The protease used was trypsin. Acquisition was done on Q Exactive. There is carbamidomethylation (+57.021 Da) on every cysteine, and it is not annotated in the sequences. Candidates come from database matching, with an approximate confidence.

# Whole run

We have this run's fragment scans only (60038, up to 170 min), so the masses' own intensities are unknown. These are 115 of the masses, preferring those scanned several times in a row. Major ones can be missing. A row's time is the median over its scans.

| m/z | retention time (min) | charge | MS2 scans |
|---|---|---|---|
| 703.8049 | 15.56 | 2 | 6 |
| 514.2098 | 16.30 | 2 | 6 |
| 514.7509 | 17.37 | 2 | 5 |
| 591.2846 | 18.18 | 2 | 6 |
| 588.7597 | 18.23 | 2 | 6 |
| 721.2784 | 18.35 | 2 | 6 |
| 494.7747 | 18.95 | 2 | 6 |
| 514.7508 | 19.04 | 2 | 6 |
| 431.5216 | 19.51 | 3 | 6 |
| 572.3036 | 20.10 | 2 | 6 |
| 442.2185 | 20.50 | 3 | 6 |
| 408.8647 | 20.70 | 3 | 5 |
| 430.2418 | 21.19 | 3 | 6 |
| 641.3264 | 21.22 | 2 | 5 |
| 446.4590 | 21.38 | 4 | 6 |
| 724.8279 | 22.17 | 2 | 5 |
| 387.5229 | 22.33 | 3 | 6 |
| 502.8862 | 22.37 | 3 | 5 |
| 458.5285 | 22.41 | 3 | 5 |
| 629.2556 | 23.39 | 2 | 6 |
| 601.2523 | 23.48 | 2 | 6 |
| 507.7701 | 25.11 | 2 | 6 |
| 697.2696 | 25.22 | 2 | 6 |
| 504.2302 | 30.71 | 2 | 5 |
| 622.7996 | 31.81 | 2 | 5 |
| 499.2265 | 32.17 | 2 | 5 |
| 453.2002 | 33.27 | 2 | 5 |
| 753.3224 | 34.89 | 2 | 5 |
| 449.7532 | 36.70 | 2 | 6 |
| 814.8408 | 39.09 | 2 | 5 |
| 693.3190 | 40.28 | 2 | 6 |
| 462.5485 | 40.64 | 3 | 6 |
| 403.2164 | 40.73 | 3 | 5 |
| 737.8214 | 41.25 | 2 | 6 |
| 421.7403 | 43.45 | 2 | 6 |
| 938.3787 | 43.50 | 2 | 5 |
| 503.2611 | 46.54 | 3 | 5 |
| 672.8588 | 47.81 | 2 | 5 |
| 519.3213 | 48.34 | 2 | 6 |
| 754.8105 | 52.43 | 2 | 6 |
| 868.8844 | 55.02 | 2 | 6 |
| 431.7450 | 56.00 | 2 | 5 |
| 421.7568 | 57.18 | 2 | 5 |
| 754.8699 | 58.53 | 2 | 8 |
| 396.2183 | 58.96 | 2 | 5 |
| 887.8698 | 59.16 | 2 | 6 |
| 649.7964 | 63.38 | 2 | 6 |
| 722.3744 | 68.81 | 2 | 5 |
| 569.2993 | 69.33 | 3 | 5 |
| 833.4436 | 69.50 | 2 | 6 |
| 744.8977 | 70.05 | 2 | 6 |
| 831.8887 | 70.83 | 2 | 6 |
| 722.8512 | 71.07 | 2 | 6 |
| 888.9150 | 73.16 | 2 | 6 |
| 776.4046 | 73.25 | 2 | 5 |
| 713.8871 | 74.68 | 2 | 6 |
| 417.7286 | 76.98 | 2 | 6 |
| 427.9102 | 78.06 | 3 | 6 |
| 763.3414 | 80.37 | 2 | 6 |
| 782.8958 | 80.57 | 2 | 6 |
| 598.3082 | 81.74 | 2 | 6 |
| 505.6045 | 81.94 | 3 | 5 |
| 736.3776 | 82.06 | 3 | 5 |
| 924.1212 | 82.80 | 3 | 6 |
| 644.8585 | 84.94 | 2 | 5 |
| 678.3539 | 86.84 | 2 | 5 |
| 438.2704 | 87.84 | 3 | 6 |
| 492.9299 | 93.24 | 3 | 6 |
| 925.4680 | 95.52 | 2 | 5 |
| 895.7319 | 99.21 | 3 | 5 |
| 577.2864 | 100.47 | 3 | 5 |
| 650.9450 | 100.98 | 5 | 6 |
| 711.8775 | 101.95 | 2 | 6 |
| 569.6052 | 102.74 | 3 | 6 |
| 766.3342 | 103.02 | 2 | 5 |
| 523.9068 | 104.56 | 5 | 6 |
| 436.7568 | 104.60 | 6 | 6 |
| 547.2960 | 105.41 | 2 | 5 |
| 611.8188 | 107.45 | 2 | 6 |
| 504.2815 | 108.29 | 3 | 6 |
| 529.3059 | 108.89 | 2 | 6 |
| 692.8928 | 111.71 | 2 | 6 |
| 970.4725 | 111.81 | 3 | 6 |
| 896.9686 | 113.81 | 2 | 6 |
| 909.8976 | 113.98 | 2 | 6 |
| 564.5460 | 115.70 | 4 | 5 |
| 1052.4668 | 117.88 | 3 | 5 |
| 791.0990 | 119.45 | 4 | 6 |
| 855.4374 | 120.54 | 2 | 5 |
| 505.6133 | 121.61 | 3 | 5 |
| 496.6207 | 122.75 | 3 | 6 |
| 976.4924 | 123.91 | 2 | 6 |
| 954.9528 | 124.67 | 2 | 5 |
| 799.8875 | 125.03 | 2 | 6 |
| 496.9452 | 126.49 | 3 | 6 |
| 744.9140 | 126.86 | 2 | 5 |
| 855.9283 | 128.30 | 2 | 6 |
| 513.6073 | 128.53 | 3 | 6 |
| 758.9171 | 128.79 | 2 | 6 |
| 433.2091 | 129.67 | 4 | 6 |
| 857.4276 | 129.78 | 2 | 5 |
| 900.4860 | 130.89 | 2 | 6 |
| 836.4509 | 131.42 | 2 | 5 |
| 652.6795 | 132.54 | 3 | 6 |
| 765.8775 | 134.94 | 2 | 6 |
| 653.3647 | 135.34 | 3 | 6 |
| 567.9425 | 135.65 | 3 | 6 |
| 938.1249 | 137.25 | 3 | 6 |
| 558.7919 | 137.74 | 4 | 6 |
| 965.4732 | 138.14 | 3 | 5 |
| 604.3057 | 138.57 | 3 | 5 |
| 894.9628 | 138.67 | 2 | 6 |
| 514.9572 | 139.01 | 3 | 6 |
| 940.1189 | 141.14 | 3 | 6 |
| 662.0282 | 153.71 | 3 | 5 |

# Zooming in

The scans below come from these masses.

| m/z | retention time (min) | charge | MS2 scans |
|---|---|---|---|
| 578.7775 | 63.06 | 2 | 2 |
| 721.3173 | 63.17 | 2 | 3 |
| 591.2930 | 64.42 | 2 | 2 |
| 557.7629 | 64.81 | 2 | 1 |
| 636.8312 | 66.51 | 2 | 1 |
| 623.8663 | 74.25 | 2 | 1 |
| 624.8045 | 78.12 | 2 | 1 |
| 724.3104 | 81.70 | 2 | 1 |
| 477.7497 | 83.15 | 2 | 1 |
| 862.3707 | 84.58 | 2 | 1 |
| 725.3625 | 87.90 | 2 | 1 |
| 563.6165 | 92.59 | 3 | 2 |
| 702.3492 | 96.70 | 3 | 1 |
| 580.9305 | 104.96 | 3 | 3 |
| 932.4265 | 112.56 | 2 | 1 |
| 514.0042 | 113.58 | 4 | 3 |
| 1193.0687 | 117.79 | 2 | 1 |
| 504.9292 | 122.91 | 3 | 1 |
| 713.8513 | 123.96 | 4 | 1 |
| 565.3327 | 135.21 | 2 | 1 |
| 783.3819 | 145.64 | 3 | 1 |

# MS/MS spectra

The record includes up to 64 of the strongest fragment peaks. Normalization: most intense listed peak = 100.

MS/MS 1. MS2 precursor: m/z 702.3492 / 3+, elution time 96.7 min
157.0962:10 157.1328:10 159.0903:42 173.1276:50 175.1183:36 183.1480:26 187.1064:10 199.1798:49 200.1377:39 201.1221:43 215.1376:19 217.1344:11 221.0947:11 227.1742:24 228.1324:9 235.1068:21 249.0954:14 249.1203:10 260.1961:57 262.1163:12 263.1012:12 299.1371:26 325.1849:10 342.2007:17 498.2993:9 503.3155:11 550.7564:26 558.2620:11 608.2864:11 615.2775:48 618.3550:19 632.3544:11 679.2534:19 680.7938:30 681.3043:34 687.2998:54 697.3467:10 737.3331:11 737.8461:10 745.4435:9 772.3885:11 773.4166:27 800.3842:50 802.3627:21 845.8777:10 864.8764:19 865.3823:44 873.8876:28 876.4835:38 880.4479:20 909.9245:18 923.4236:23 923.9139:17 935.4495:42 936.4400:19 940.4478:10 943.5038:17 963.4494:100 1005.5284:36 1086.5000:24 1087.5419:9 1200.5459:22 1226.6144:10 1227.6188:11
Candidates, best first: not identified

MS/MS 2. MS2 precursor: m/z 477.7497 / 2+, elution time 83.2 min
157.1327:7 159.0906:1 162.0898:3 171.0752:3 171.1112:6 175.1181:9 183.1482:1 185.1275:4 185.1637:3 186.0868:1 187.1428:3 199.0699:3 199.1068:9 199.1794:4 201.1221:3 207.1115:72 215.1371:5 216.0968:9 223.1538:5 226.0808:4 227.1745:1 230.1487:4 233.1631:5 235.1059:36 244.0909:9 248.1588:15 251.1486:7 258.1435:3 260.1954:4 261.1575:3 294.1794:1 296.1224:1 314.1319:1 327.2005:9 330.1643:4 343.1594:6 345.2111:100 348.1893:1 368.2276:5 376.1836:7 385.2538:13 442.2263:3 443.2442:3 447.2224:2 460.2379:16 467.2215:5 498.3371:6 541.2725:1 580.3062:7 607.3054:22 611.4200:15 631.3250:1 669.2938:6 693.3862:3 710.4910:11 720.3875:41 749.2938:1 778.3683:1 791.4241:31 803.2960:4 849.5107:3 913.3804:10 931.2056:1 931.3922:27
Candidates, best first: {"YALFDPTK": "99%"}
Peaks accounted for: y_2 = 248.1588, y_3 = 345.2111, y_4 = 460.2379, y_5 = 607.3054, y_6 = 720.3875, y_7 = 791.4241, b_2 = 235.1059, b_3 = 348.1893, y_2-H2O = 230.1487, y_3-H2O = 327.2005, y_4-H2O = 442.2263, a_2 = 207.1115, int(AL-CO) = 157.1327, int(PT-CO) = 171.1112, int(AL) = 185.1275, int(PT) = 199.1068, int(LF-CO) = 233.1631, int(LF) = 261.1575, int(DPT-H2O) = 296.1224, int(DPT) = 314.1319, int(LFD) = 376.1836, int(ALFD) = 447.2224

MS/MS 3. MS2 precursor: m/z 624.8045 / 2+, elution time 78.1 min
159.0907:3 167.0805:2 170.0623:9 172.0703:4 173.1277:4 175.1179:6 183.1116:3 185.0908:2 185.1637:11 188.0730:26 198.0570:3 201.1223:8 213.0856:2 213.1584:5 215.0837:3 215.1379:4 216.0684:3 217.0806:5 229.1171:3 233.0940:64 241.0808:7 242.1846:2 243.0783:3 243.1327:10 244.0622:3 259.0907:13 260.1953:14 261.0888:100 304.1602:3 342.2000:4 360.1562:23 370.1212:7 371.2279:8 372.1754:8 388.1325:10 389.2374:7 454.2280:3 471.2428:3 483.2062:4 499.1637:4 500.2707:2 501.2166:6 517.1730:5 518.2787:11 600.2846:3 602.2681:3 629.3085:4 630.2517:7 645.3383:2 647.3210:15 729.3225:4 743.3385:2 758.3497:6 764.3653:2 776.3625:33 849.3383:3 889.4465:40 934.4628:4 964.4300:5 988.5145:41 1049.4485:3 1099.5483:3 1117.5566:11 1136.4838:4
Candidates, best first: {"MEVLEEEELK": "99%"}
Peaks accounted for: y_2 = 260.1953, y_3 = 389.2374, y_4 = 518.2787, y_5 = 647.3210, y_6 = 776.3625, y_7 = 889.4465, y_8 = 988.5145, y_9 = 1117.5566, b_2 = 261.0888, b_3 = 360.1562, y_2-H2O = 242.1846, y_3-H2O = 371.2279, y_4-H2O = 500.2707, y_5-H2O = 629.3085, y_6-H2O = 758.3497, y_9-H2O = 1099.5483, b_2-H2O = 243.0783, a_2 = 233.0940, int(VL-CO) = 185.1637, int(EV-CO) = 201.1223, int(VL) = 213.1584, int(LE-CO) = 215.1379, int(EV) = 229.1171, int(EE-H2O) = 241.0808, int(LE) = 243.1327, int(EE) = 259.0907, int(EVL) = 342.2000, int(EEE-H2O) = 370.1212, int(LEE) = 372.1754, int(EEE) = 388.1325, int(EVLE) = 471.2428, int(LEEE) = 501.2166, int(EEEE) = 517.1730

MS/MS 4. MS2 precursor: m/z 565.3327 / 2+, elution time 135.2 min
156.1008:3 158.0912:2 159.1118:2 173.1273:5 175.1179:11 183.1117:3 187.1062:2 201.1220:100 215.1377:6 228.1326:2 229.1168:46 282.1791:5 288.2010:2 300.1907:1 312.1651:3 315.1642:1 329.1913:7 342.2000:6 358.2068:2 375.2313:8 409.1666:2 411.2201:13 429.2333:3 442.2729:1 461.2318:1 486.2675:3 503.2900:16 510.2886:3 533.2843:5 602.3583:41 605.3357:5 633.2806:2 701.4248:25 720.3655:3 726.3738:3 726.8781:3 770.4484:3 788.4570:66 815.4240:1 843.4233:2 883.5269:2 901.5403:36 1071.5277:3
Candidates, best first: {"DILSVVQSLR": "99%"}
Peaks accounted for: y_1 = 175.1179, y_2 = 288.2010, y_3 = 375.2313, y_4 = 503.2900, y_5 = 602.3583, y_6 = 701.4248, y_7 = 788.4570, y_8 = 901.5403, b_2 = 229.1168, b_3 = 342.2000, b_4 = 429.2333, y_1-NH3 = 158.0912, y_3-NH3 = 358.2068, y_4-NH3 = 486.2675, y_7-H2O = 770.4484, y_8-H2O = 883.5269, y_8-H2O^2 = 442.2729, b_4-H2O = 411.2201, b_5-H2O = 510.2886, a_2 = 201.1220, int(SV-CO) = 159.1118, int(SV) = 187.1062, int(VQ) = 228.1326, int(LSV-H2O) = 282.1791, int(LSV) = 300.1907, int(VQS) = 315.1642

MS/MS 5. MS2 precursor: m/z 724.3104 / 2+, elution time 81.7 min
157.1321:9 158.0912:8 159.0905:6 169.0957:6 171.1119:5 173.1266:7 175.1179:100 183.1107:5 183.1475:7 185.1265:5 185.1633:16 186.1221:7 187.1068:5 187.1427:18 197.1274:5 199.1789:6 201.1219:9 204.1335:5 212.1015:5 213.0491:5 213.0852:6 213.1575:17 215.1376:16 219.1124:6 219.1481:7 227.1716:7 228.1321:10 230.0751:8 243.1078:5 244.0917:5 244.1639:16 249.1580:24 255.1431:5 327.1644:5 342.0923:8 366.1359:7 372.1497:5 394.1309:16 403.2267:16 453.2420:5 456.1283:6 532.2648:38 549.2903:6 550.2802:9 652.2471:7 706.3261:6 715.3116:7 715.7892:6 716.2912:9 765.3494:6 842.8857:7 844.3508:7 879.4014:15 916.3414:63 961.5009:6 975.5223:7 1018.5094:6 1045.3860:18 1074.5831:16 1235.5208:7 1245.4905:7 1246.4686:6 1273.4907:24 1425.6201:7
Candidates, best first: unknown

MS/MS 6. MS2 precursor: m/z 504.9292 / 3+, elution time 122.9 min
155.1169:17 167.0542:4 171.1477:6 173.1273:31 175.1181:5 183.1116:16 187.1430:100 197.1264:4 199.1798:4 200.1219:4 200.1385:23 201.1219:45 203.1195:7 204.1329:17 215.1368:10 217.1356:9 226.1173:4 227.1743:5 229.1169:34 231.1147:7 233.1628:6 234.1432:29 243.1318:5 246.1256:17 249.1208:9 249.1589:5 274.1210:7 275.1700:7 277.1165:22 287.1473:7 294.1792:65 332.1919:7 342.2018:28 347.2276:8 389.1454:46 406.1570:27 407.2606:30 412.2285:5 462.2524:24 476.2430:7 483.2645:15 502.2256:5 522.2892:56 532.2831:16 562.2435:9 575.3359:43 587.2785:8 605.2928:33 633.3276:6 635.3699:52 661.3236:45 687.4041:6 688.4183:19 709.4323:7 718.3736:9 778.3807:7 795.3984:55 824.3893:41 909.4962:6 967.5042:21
Candidates, best first: {"AKFEELCLDLFK": "99%"}
Peaks accounted for: y_2 = 294.1792, y_3 = 407.2606, y_3^2 = 204.1329, y_4 = 522.2892, y_5 = 635.3699, y_6 = 795.3984, b_2 = 200.1385, b_4 = 476.2430, b_5 = 605.2928, b_6 = 718.3736, y_6-NH3 = 778.3807, b_2-NH3 = 183.1116, b_5-H2O = 587.2785, int(LDL) = 342.2018, int(CLD) = 389.1454, int(FEE) = 406.1570, int(LCLD) = 502.2256

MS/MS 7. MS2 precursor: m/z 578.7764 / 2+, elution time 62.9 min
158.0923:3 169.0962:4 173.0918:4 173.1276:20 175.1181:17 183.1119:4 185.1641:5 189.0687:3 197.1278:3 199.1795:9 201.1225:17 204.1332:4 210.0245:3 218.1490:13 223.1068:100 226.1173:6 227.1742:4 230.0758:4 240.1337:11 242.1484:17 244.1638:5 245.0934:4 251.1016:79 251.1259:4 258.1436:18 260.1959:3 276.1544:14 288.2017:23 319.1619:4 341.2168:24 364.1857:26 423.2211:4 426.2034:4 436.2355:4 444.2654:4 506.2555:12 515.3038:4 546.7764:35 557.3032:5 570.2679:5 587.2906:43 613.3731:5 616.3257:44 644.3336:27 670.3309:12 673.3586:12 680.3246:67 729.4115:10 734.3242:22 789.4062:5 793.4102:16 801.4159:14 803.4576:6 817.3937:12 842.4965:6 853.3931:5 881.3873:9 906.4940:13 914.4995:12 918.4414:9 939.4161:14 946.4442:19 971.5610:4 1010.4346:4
Candidates, best first: {"RAPFDM(+15.99)FEK": "90%"}
Peaks accounted for: y_2 = 276.1544, y_3 = 423.2211, b_5 = 587.2906, b_6 = 734.3242, b_7 = 881.3873, b_8 = 1010.4346, y_2-H2O = 258.1436, y_4-CH4SO = 506.2555, b_6-CH4SO = 670.3309, b_7-CH4SO = 817.3937, a_7 = 853.3931, p-CH4SO^2 = 546.7764

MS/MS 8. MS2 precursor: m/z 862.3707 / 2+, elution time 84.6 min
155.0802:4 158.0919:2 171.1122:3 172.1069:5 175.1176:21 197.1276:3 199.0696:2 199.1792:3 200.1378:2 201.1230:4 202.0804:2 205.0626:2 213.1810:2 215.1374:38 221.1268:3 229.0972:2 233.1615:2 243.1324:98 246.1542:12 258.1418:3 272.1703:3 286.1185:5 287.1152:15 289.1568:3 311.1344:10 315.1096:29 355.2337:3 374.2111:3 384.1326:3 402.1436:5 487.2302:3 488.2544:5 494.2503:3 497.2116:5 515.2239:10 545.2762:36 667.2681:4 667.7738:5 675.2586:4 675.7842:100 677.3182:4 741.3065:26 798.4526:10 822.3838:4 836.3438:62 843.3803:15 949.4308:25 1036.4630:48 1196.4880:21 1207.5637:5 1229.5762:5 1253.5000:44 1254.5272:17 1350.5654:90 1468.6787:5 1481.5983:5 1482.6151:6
Candidates, best first: {"IEMPGCSLCMGNQAR": "99%"}
Peaks accounted for: y_1 = 175.1176, y_2 = 246.1542, y_3 = 374.2111, y_4 = 488.2544, y_5 = 545.2762, y_7 = 836.3438, y_8 = 949.4308, y_9 = 1036.4630, y_10 = 1196.4880, y_11 = 1253.5000, y_12 = 1350.5654, y_12^2 = 675.7842, y_13 = 1481.5983, y_13^2 = 741.3065, b_2 = 243.1324, y_1-NH3 = 158.0919, y_12-NH3^2 = 667.2681, a_2 = 215.1374, int(PG) = 155.0802, int(SL) = 201.1230, int(MP) = 229.0972, int(MPG) = 286.1185, int(PGC) = 315.1096, int(PGCS) = 402.1436, int(PGCSL) = 515.2239, int(PGCSLC) = 675.2586, y_12-NH3^2 isotope = 667.7738

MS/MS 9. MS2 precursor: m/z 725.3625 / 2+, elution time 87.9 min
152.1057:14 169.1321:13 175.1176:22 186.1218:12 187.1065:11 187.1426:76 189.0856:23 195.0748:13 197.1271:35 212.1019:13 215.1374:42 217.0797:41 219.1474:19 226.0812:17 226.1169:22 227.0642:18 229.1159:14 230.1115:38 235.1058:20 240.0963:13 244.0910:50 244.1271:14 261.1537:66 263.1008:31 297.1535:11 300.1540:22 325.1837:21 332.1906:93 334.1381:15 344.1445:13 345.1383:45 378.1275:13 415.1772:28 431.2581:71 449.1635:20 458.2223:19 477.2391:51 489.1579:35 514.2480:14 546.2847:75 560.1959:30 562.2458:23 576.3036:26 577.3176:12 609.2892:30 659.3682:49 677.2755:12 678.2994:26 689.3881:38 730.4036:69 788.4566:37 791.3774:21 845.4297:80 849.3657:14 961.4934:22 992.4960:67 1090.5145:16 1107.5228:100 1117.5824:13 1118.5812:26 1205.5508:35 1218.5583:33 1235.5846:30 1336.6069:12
Candidates, best first: {"LTQDFDALDVANK": "99%"}
Peaks accounted for: y_2 = 261.1537, y_3 = 332.1906, y_4 = 431.2581, y_5 = 546.2847, y_6 = 659.3682, y_7 = 730.4036, y_8 = 845.4297, y_9 = 992.4960, y_10 = 1107.5228, y_11 = 1235.5846, b_2 = 215.1374, b_4 = 458.2223, y_2-NH3 = 244.1271, y_11-NH3 = 1218.5583, y_11-H2O^2 = 609.2892, b_2-H2O = 197.1271, b_3-H2O = 325.1837, a_2 = 187.1426, int(TQ-H2O) = 212.1019, int(LD) = 229.1159, int(TQ) = 230.1115, int(DF-CO) = 235.1058, int(QD) = 244.0910, int(DF) = 263.1008, int(DAL) = 300.1540, int(FDA) = 334.1381, int(TQD) = 345.1383, int(DFD) = 378.1275, int(DALD) = 415.1772, int(DFDA) = 449.1635

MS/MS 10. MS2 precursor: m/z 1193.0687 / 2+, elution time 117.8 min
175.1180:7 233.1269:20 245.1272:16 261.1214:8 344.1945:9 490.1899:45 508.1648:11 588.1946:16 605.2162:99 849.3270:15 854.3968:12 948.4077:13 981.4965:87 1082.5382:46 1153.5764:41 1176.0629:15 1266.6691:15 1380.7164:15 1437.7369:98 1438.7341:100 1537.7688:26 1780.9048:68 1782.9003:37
Candidates, best first: {"PYNDDPFVGNLATPVSTSSFTR": "99%"}
Peaks accounted for: y_1 = 175.1180, y_9 = 981.4965, y_10 = 1082.5382, y_11 = 1153.5764, y_12 = 1266.6691, y_13 = 1380.7164, y_14 = 1437.7369, y_17 = 1780.9048, b_2 = 261.1214, b_4 = 490.1899, b_5 = 605.2162, b_7 = 849.3270, b_8 = 948.4077, b_5-NH3 = 588.1946, a_2 = 233.1269, int(PF) = 245.1272, int(PFV) = 344.1945, int(YNDD) = 508.1648, y_14 isotope = 1438.7341

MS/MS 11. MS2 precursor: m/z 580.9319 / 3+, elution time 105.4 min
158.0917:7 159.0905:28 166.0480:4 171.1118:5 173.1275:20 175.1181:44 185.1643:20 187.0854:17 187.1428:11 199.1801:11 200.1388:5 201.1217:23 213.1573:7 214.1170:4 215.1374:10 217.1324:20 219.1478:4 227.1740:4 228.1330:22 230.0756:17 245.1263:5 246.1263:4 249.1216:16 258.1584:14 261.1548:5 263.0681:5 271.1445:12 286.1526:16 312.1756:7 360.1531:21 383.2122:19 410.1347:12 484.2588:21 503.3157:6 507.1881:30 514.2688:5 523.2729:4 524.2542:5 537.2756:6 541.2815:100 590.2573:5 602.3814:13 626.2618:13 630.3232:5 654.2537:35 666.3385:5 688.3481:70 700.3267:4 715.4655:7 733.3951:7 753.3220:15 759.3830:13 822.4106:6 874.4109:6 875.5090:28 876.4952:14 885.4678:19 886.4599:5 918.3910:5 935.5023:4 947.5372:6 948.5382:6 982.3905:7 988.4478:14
Candidates, best first: {"PFDMYVNDAFGTAHR": "99%"}
Peaks accounted for: y_1 = 175.1181, y_2 = 312.1756, y_3 = 383.2122, y_4 = 484.2588, y_5 = 541.2815, y_5^2 = 271.1445, y_6 = 688.3481, y_7 = 759.3830, y_8 = 874.4109, y_9 = 988.4478, b_2 = 245.1263, b_3 = 360.1531, b_5 = 654.2537, b_6 = 753.3220, b_8 = 982.3905, y_1-NH3 = 158.0917, y_5-H2O = 523.2729, y_5-NH3 = 524.2542, a_2 = 217.1324, a_5 = 626.2618, int(VN) = 214.1170, int(ND) = 230.0756, int(DMY) = 410.1347

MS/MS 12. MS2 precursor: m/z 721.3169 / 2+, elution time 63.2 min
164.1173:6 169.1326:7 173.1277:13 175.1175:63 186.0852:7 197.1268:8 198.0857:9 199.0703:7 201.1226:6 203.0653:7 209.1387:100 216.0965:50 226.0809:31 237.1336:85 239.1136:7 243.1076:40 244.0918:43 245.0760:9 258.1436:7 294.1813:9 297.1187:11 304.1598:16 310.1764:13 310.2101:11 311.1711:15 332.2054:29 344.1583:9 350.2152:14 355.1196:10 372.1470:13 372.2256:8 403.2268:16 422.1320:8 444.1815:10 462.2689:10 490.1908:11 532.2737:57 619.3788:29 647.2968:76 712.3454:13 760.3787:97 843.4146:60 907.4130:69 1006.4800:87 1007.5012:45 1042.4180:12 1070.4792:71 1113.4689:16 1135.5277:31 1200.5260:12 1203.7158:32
Candidates, best first: {"GANEYM(+15.99)LDEIDR": "99%"}
Peaks accounted for: y_1 = 175.1175, y_3 = 403.2268, y_4 = 532.2737, y_5 = 647.2968, y_6 = 760.3787, y_7 = 907.4130, y_8 = 1070.4792, b_3 = 243.1076, b_4 = 372.1470, y_7-CH4SO = 843.4146, y_8-CH4SO = 1006.4800, b_3-NH3 = 226.0809, b_4-NH3 = 355.1196

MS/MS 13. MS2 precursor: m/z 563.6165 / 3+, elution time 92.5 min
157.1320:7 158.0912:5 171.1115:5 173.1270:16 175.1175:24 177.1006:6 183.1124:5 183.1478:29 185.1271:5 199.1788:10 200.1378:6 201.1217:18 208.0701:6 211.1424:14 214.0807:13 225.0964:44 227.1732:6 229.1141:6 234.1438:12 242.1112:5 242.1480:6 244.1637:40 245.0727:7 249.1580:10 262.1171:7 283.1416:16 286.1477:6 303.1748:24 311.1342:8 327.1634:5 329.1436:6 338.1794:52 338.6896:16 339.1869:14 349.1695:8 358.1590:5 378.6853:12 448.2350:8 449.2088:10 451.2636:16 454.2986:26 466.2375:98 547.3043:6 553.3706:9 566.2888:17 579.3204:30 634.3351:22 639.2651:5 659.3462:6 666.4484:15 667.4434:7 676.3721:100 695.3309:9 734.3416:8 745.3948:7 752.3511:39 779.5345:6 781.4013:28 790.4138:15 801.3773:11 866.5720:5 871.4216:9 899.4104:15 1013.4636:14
Candidates, best first: {"SHLIDEGFNPIYGAR": "99%"}
Peaks accounted for: y_1 = 175.1175, y_3 = 303.1748, y_4 = 466.2375, y_5 = 579.3204, y_6 = 676.3721, y_6^2 = 338.6896, y_7 = 790.4138, b_2 = 225.0964, b_3 = 338.1794, b_4 = 451.2636, b_5 = 566.2888, b_6 = 695.3309, b_7 = 752.3511, b_8 = 899.4104, b_9 = 1013.4636, y_1-NH3 = 158.0912, y_3-NH3 = 286.1477, y_4-NH3 = 449.2088, y_6-NH3 = 659.3462, b_7-H2O = 734.3416, a_8 = 871.4216, int(PI-CO) = 183.1478, int(LI-CO) = 199.1788, int(ID-CO) = 201.1217, int(PI) = 211.1424, int(LI) = 227.1732, int(ID) = 229.1141, int(DE) = 245.0727, int(FN) = 262.1171, int(IDE) = 358.1590

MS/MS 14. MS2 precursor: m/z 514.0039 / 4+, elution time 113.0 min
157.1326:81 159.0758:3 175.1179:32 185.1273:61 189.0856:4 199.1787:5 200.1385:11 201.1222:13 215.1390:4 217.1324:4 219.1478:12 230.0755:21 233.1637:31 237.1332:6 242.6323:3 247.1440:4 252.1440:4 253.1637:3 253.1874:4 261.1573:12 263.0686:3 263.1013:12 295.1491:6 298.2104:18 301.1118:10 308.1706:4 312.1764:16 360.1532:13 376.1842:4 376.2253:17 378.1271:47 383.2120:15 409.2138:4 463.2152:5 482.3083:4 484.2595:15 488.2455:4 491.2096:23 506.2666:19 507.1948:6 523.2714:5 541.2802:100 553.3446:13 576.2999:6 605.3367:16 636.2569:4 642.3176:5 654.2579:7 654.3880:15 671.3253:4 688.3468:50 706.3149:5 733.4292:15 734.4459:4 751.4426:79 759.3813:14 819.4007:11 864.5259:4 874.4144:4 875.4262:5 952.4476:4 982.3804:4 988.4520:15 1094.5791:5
Compared with scan 11, this peptide measures about 312.21 Da heavier. Shared peaks include that scan's y_2, y_3, y_4, y_5, y_6, y_7, y_8 and y_9.
Candidates, best first: {"LAKPFDMYVNDAFGTAHR": "99%"}
Peaks accounted for: y_1 = 175.1179, y_2 = 312.1764, y_3 = 383.2120, y_4 = 484.2595, y_4^2 = 242.6323, y_5 = 541.2802, y_6 = 688.3468, y_7 = 759.3813, y_8 = 874.4144, y_9 = 988.4520, b_2 = 185.1273, y_2-NH3 = 295.1491, y_5-H2O = 523.2714, y_6-NH3 = 671.3253, a_2 = 157.1326, int(GT) = 159.0758, int(AK) = 200.1385, int(ND) = 230.0755, int(FD) = 263.1013, int(NDA) = 301.1118, int(PFD) = 360.1532, int(KPFD) = 488.2455, int(PFDMY) = 654.2579

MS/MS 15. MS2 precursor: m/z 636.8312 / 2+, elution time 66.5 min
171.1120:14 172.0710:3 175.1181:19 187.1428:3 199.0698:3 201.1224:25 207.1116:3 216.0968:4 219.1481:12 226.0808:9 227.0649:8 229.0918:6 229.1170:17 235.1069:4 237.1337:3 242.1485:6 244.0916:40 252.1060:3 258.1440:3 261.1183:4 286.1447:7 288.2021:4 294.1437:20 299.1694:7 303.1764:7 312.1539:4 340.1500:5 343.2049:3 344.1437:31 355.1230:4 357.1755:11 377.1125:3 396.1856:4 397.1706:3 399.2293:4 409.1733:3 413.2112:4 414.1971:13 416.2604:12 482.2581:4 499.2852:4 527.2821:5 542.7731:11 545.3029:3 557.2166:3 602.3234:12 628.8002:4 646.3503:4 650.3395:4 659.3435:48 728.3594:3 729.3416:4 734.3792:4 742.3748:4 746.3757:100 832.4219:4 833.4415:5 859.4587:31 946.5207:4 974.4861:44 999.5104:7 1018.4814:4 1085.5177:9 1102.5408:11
Candidates, best first: unknown

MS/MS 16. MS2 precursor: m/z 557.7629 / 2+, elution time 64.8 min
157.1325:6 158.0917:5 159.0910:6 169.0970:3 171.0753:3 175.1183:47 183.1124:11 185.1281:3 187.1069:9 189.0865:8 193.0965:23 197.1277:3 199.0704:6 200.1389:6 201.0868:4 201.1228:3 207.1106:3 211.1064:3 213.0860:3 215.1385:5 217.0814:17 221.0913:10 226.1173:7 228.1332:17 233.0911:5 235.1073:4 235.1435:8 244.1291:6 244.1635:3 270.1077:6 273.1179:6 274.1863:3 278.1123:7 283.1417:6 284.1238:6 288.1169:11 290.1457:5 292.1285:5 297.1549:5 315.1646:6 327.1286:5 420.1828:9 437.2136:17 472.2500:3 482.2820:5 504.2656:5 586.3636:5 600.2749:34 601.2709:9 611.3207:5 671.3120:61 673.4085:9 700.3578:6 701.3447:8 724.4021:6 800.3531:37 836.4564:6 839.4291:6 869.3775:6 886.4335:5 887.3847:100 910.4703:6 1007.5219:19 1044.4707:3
Candidates, best first: {"AGVSEAYFDR": "99%"}
Peaks accounted for: y_1 = 175.1183, y_2 = 290.1457, y_3 = 437.2136, y_4 = 600.2749, y_5 = 671.3120, y_6 = 800.3531, y_7 = 887.3847, b_3 = 228.1332, b_4 = 315.1646, y_1-NH3 = 158.0917, y_2-NH3 = 273.1179, y_3-NH3 = 420.1828, y_7-H2O = 869.3775, b_4-H2O = 297.1549, a_3 = 200.1389, int(VS-H2O) = 169.0970, int(VS) = 187.1069, int(SE-CO) = 189.0865, int(SE-H2O) = 199.0704, int(EA) = 201.0868, int(AY-CO) = 207.1106, int(SE) = 217.0814, int(GVS-H2O) = 226.1173, int(AY) = 235.1073, int(GVS) = 244.1291, int(SEA-H2O) = 270.1077, int(SEA) = 288.1169

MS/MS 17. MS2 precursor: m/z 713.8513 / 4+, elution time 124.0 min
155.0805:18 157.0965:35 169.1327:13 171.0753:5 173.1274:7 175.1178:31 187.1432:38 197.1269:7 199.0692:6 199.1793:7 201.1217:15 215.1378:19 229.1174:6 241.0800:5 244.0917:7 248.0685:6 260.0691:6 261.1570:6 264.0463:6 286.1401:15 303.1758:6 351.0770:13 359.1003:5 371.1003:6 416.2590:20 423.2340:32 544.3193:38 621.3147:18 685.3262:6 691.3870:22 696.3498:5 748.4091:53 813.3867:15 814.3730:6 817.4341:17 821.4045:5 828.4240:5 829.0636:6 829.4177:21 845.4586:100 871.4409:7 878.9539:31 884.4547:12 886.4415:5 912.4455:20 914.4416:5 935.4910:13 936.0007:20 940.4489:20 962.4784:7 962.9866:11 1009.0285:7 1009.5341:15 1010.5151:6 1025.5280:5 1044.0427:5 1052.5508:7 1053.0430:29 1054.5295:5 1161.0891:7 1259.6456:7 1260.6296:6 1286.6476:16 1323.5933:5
Candidates, best first: {"VESCCLSFIVQRPTSNEPGFQLQR": "99%"}
Peaks accounted for: y_1 = 175.1178, y_2 = 303.1758, y_3 = 416.2590, y_4 = 544.3193, y_5 = 691.3870, y_6 = 748.4091, y_7 = 845.4586, y_7^2 = 423.2340, y_14^2 = 829.4177, y_15^2 = 878.9539, y_16^2 = 935.4910, y_17^2 = 1009.0285, y_18^2 = 1052.5508, b_2 = 229.1174, b_11 = 1323.5933, y_7-NH3 = 828.4240, y_18-NH3^2 = 1044.0427, a_2 = 201.1217, int(PG) = 155.0805, int(NE) = 244.0917, int(SC) = 248.0685, int(FI) = 261.1570, int(PTS) = 286.1401, y_16^2 isotope = 936.0007, y_17^2 isotope = 1009.5341

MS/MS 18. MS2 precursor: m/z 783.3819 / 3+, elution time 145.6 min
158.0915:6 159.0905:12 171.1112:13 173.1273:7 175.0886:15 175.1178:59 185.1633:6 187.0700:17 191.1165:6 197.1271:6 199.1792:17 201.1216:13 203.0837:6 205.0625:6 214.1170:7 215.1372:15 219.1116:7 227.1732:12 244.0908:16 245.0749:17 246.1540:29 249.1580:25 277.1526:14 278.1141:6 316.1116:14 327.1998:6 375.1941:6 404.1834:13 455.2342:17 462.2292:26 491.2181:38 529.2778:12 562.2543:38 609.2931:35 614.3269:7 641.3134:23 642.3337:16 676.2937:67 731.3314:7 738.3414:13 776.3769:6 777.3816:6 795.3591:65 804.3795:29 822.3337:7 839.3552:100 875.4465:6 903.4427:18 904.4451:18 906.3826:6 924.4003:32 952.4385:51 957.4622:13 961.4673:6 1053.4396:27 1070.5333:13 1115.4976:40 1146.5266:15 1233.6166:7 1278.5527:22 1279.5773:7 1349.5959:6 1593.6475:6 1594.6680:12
Candidates, best first: {"AMGGVLLIDEAYYLYNASNDR": "99%"}
Peaks accounted for: y_1 = 175.1178, y_3 = 404.1834, y_4 = 491.2181, y_5 = 562.2543, y_6 = 676.2937, y_7 = 839.3552, y_8 = 952.4385, y_9 = 1115.4976, y_10 = 1278.5527, y_11 = 1349.5959, y_13 = 1593.6475, b_2 = 203.0837, b_6 = 529.2778, b_11 = 1070.5333, b_12 = 1233.6166, y_1-NH3 = 158.0915, y_7-NH3 = 822.3337, a_2 = 175.0886, p-H2O^3 = 777.3816, int(LL-CO) = 199.1792, int(GGV) = 214.1170, int(LL) = 227.1732, int(DE) = 245.0749, int(YL-CO) = 249.1580, int(YL) = 277.1526, int(DEA) = 316.1116, int(GGVL) = 327.1998, int(LYNA) = 462.2292

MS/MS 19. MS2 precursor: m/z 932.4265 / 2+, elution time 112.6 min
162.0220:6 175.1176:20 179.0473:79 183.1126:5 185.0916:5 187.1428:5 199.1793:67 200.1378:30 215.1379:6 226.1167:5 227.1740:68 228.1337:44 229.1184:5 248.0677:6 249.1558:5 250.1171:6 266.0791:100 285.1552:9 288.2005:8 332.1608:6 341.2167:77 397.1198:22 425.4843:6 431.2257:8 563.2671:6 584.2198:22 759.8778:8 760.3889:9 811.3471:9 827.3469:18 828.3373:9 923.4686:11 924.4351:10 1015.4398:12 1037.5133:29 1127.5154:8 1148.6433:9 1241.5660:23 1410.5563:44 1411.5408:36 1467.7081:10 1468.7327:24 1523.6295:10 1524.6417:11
Candidates, best first: {"LLNLGCATGHPSFVMSC": "90%"}
Peaks accounted for: y_1 = 179.0473, y_2 = 266.0791, y_3 = 397.1198, y_13 = 1410.5563, y_14 = 1523.6295, b_2 = 227.1740, b_3 = 341.2167, b_10 = 1037.5133, y_2-H2O = 248.0677, a_2 = 199.1793, int(PS) = 185.0916, int(LN-CO) = 200.1378, int(LN) = 228.1337, int(NLG) = 285.1552, int(PSF) = 332.1608, int(PSFV) = 431.2257, y_14 isotope = 1524.6417

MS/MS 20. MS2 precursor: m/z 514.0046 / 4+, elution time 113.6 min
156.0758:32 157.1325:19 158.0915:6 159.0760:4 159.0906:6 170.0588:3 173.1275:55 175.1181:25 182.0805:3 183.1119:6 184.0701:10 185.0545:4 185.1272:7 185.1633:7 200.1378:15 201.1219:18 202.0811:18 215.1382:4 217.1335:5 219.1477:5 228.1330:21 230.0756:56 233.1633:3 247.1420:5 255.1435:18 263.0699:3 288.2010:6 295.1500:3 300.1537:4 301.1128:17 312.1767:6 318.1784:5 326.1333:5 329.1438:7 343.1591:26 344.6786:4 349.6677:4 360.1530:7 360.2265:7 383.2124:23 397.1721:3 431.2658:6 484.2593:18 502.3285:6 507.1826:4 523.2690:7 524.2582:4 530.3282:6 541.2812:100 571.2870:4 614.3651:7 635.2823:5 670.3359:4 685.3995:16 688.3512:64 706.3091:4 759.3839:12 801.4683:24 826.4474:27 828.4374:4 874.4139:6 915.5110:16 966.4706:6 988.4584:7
Same precursor as scan 14. The peaks in common include scan 14's y_2, y_3, y_4, y_5, y_6, y_7, y_8 and y_9.
Candidates, best first: {"LAKPFDMYVNDAFGTAHR": "99%"}
Peaks accounted for: y_1 = 175.1181, y_2 = 312.1767, y_3 = 383.2124, y_4 = 484.2593, y_5 = 541.2812, y_6 = 688.3512, y_6^2 = 344.6786, y_7 = 759.3839, y_8 = 874.4139, y_9 = 988.4584, b_2 = 185.1272, b_8 = 966.4706, y_1-NH3 = 158.0915, y_2-NH3 = 295.1500, y_5-H2O = 523.2690, y_5-NH3 = 524.2582, y_6-H2O = 670.3359, a_2 = 157.1325, int(NDA) = 301.1128, int(VND) = 329.1438, int(PFD) = 360.1530

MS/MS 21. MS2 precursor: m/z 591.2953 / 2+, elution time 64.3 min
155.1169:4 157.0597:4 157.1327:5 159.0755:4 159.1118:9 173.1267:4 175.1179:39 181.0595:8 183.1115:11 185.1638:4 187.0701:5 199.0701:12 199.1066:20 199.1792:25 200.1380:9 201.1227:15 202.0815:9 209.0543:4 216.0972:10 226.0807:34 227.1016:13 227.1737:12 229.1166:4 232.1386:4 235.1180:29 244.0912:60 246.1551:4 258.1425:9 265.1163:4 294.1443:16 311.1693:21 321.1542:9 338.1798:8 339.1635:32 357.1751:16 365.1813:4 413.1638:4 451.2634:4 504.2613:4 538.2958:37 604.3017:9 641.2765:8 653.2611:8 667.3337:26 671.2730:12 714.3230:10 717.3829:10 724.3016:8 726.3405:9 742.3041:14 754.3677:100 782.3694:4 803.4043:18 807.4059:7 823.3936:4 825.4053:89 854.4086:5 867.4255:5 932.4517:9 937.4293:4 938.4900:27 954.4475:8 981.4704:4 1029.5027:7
Candidates, best first: {"ENLASESLYR": "99%"}
Peaks accounted for: y_1 = 175.1179, y_2 = 338.1798, y_3 = 451.2634, y_4 = 538.2958, y_5 = 667.3337, y_6 = 754.3677, y_7 = 825.4053, y_8 = 938.4900, b_2 = 244.0912, b_3 = 357.1751, y_2-NH3 = 321.1542, b_2-H2O = 226.0807, b_3-H2O = 339.1635, a_2 = 216.0972, int(AS) = 159.0755, int(SL-CO) = 173.1267, int(SL-H2O) = 183.1115, int(SL) = 201.1227

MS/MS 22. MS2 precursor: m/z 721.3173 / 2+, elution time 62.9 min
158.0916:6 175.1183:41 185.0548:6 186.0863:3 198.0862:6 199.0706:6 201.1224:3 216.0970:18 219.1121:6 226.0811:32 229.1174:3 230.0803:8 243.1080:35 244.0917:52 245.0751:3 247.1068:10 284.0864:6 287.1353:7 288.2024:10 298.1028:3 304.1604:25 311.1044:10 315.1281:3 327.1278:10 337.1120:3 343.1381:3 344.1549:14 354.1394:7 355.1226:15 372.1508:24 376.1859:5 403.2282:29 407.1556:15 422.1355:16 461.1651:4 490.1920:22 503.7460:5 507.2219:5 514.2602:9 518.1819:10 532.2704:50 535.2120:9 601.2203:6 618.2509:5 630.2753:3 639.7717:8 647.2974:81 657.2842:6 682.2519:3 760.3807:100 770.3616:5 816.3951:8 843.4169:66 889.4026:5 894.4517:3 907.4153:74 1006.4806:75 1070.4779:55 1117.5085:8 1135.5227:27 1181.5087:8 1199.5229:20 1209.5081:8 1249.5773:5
Same precursor as scan 12 and at about the same time. Shared peaks include that scan's b_4, y_1, y_3, y_4, y_5, y_6, y_7 and y_8.
Candidates, best first: {"GANEYM(+15.99)LDEIDR": "99%"}
Peaks accounted for: y_1 = 175.1183, y_3 = 403.2282, y_4 = 532.2704, y_5 = 647.2974, y_6 = 760.3807, y_7 = 907.4153, y_8 = 1070.4779, y_9 = 1199.5229, y_10^2 = 657.2842, b_3 = 243.1080, b_4 = 372.1508, b_5 = 535.2120, b_6 = 682.2519, y_1-NH3 = 158.0916, y_4-H2O = 514.2602, y_5-NH3 = 630.2753, y_7-CH4SO = 843.4169, y_7-H2O = 889.4026, y_8-CH4SO = 1006.4806, y_9-CH4SO = 1135.5227, y_9-H2O = 1181.5087, b_3-NH3 = 226.0811, b_4-H2O = 354.1394, b_4-NH3 = 355.1226, b_5-NH3 = 518.1819, b_6-CH4SO = 618.2509, a_4 = 344.1549, a_5 = 507.2219, int(AN) = 186.0863, int(LD-CO) = 201.1224, int(NE-CO) = 216.0970, int(LD) = 229.1174, int(NE) = 244.0917, int(DE) = 245.0751, int(YM(+15.99)) = 311.1044, int(ANE) = 315.1281, int(NEY) = 407.1556

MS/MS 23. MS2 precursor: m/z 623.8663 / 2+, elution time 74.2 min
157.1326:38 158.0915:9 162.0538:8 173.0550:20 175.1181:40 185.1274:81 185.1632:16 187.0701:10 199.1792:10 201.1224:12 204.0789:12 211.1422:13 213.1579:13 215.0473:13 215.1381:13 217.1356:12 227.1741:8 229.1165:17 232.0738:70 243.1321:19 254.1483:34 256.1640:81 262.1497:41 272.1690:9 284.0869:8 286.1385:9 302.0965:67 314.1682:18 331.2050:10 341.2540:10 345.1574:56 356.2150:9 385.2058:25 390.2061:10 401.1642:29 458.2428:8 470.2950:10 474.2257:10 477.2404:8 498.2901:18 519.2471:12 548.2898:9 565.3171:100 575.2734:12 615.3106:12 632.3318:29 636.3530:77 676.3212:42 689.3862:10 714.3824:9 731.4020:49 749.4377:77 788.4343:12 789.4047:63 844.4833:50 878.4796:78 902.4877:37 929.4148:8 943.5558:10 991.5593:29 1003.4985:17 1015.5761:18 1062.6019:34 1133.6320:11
Candidates, best first: {"IAALELAPHGVR": "99%"}
Peaks accounted for: y_1 = 175.1181, y_3 = 331.2050, y_5 = 565.3171, y_6 = 636.3530, y_7 = 749.4377, y_8 = 878.4796, y_9 = 991.5593, y_10 = 1062.6019, y_11 = 1133.6320, b_2 = 185.1274, b_3 = 256.1640, b_5 = 498.2901, y_1-NH3 = 158.0915, y_5-NH3 = 548.2898, a_2 = 157.1326, a_5 = 470.2950, int(LE-CO) = 215.1381, int(LE) = 243.1321, int(ALE) = 314.1682, int(LEL) = 356.2150, int(AALE) = 385.2058

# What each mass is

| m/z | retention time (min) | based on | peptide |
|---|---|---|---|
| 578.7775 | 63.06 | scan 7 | RAPFDM(+15.99)FEK |
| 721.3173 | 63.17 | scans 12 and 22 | GANEYM(+15.99)LDEIDR |
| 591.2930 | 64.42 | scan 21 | ENLASESLYR |
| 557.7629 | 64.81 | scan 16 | AGVSEAYFDR |
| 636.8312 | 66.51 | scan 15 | no label |
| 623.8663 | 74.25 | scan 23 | IAALELAPHGVR |
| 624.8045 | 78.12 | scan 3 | MEVLEEEELK |
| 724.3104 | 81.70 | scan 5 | no label |
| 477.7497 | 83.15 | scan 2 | YALFDPTK |
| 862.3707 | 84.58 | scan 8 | IEMPGCSLCMGNQAR |
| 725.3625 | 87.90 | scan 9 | LTQDFDALDVANK |
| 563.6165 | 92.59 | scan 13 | SHLIDEGFNPIYGAR |
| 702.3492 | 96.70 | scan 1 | no label |
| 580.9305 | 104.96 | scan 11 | PFDMYVNDAFGTAHR |
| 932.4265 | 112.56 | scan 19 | LLNLGCATGHPSFVMSC |
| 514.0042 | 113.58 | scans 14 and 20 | LAKPFDMYVNDAFGTAHR |
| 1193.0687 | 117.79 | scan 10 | PYNDDPFVGNLATPVSTSSFTR |
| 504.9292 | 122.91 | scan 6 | AKFEELCLDLFK |
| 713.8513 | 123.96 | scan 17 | VESCCLSFIVQRPTSNEPGFQLQR |
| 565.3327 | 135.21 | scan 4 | DILSVVQSLR |
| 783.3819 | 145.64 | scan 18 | AMGGVLLIDEAYYLYNASNDR |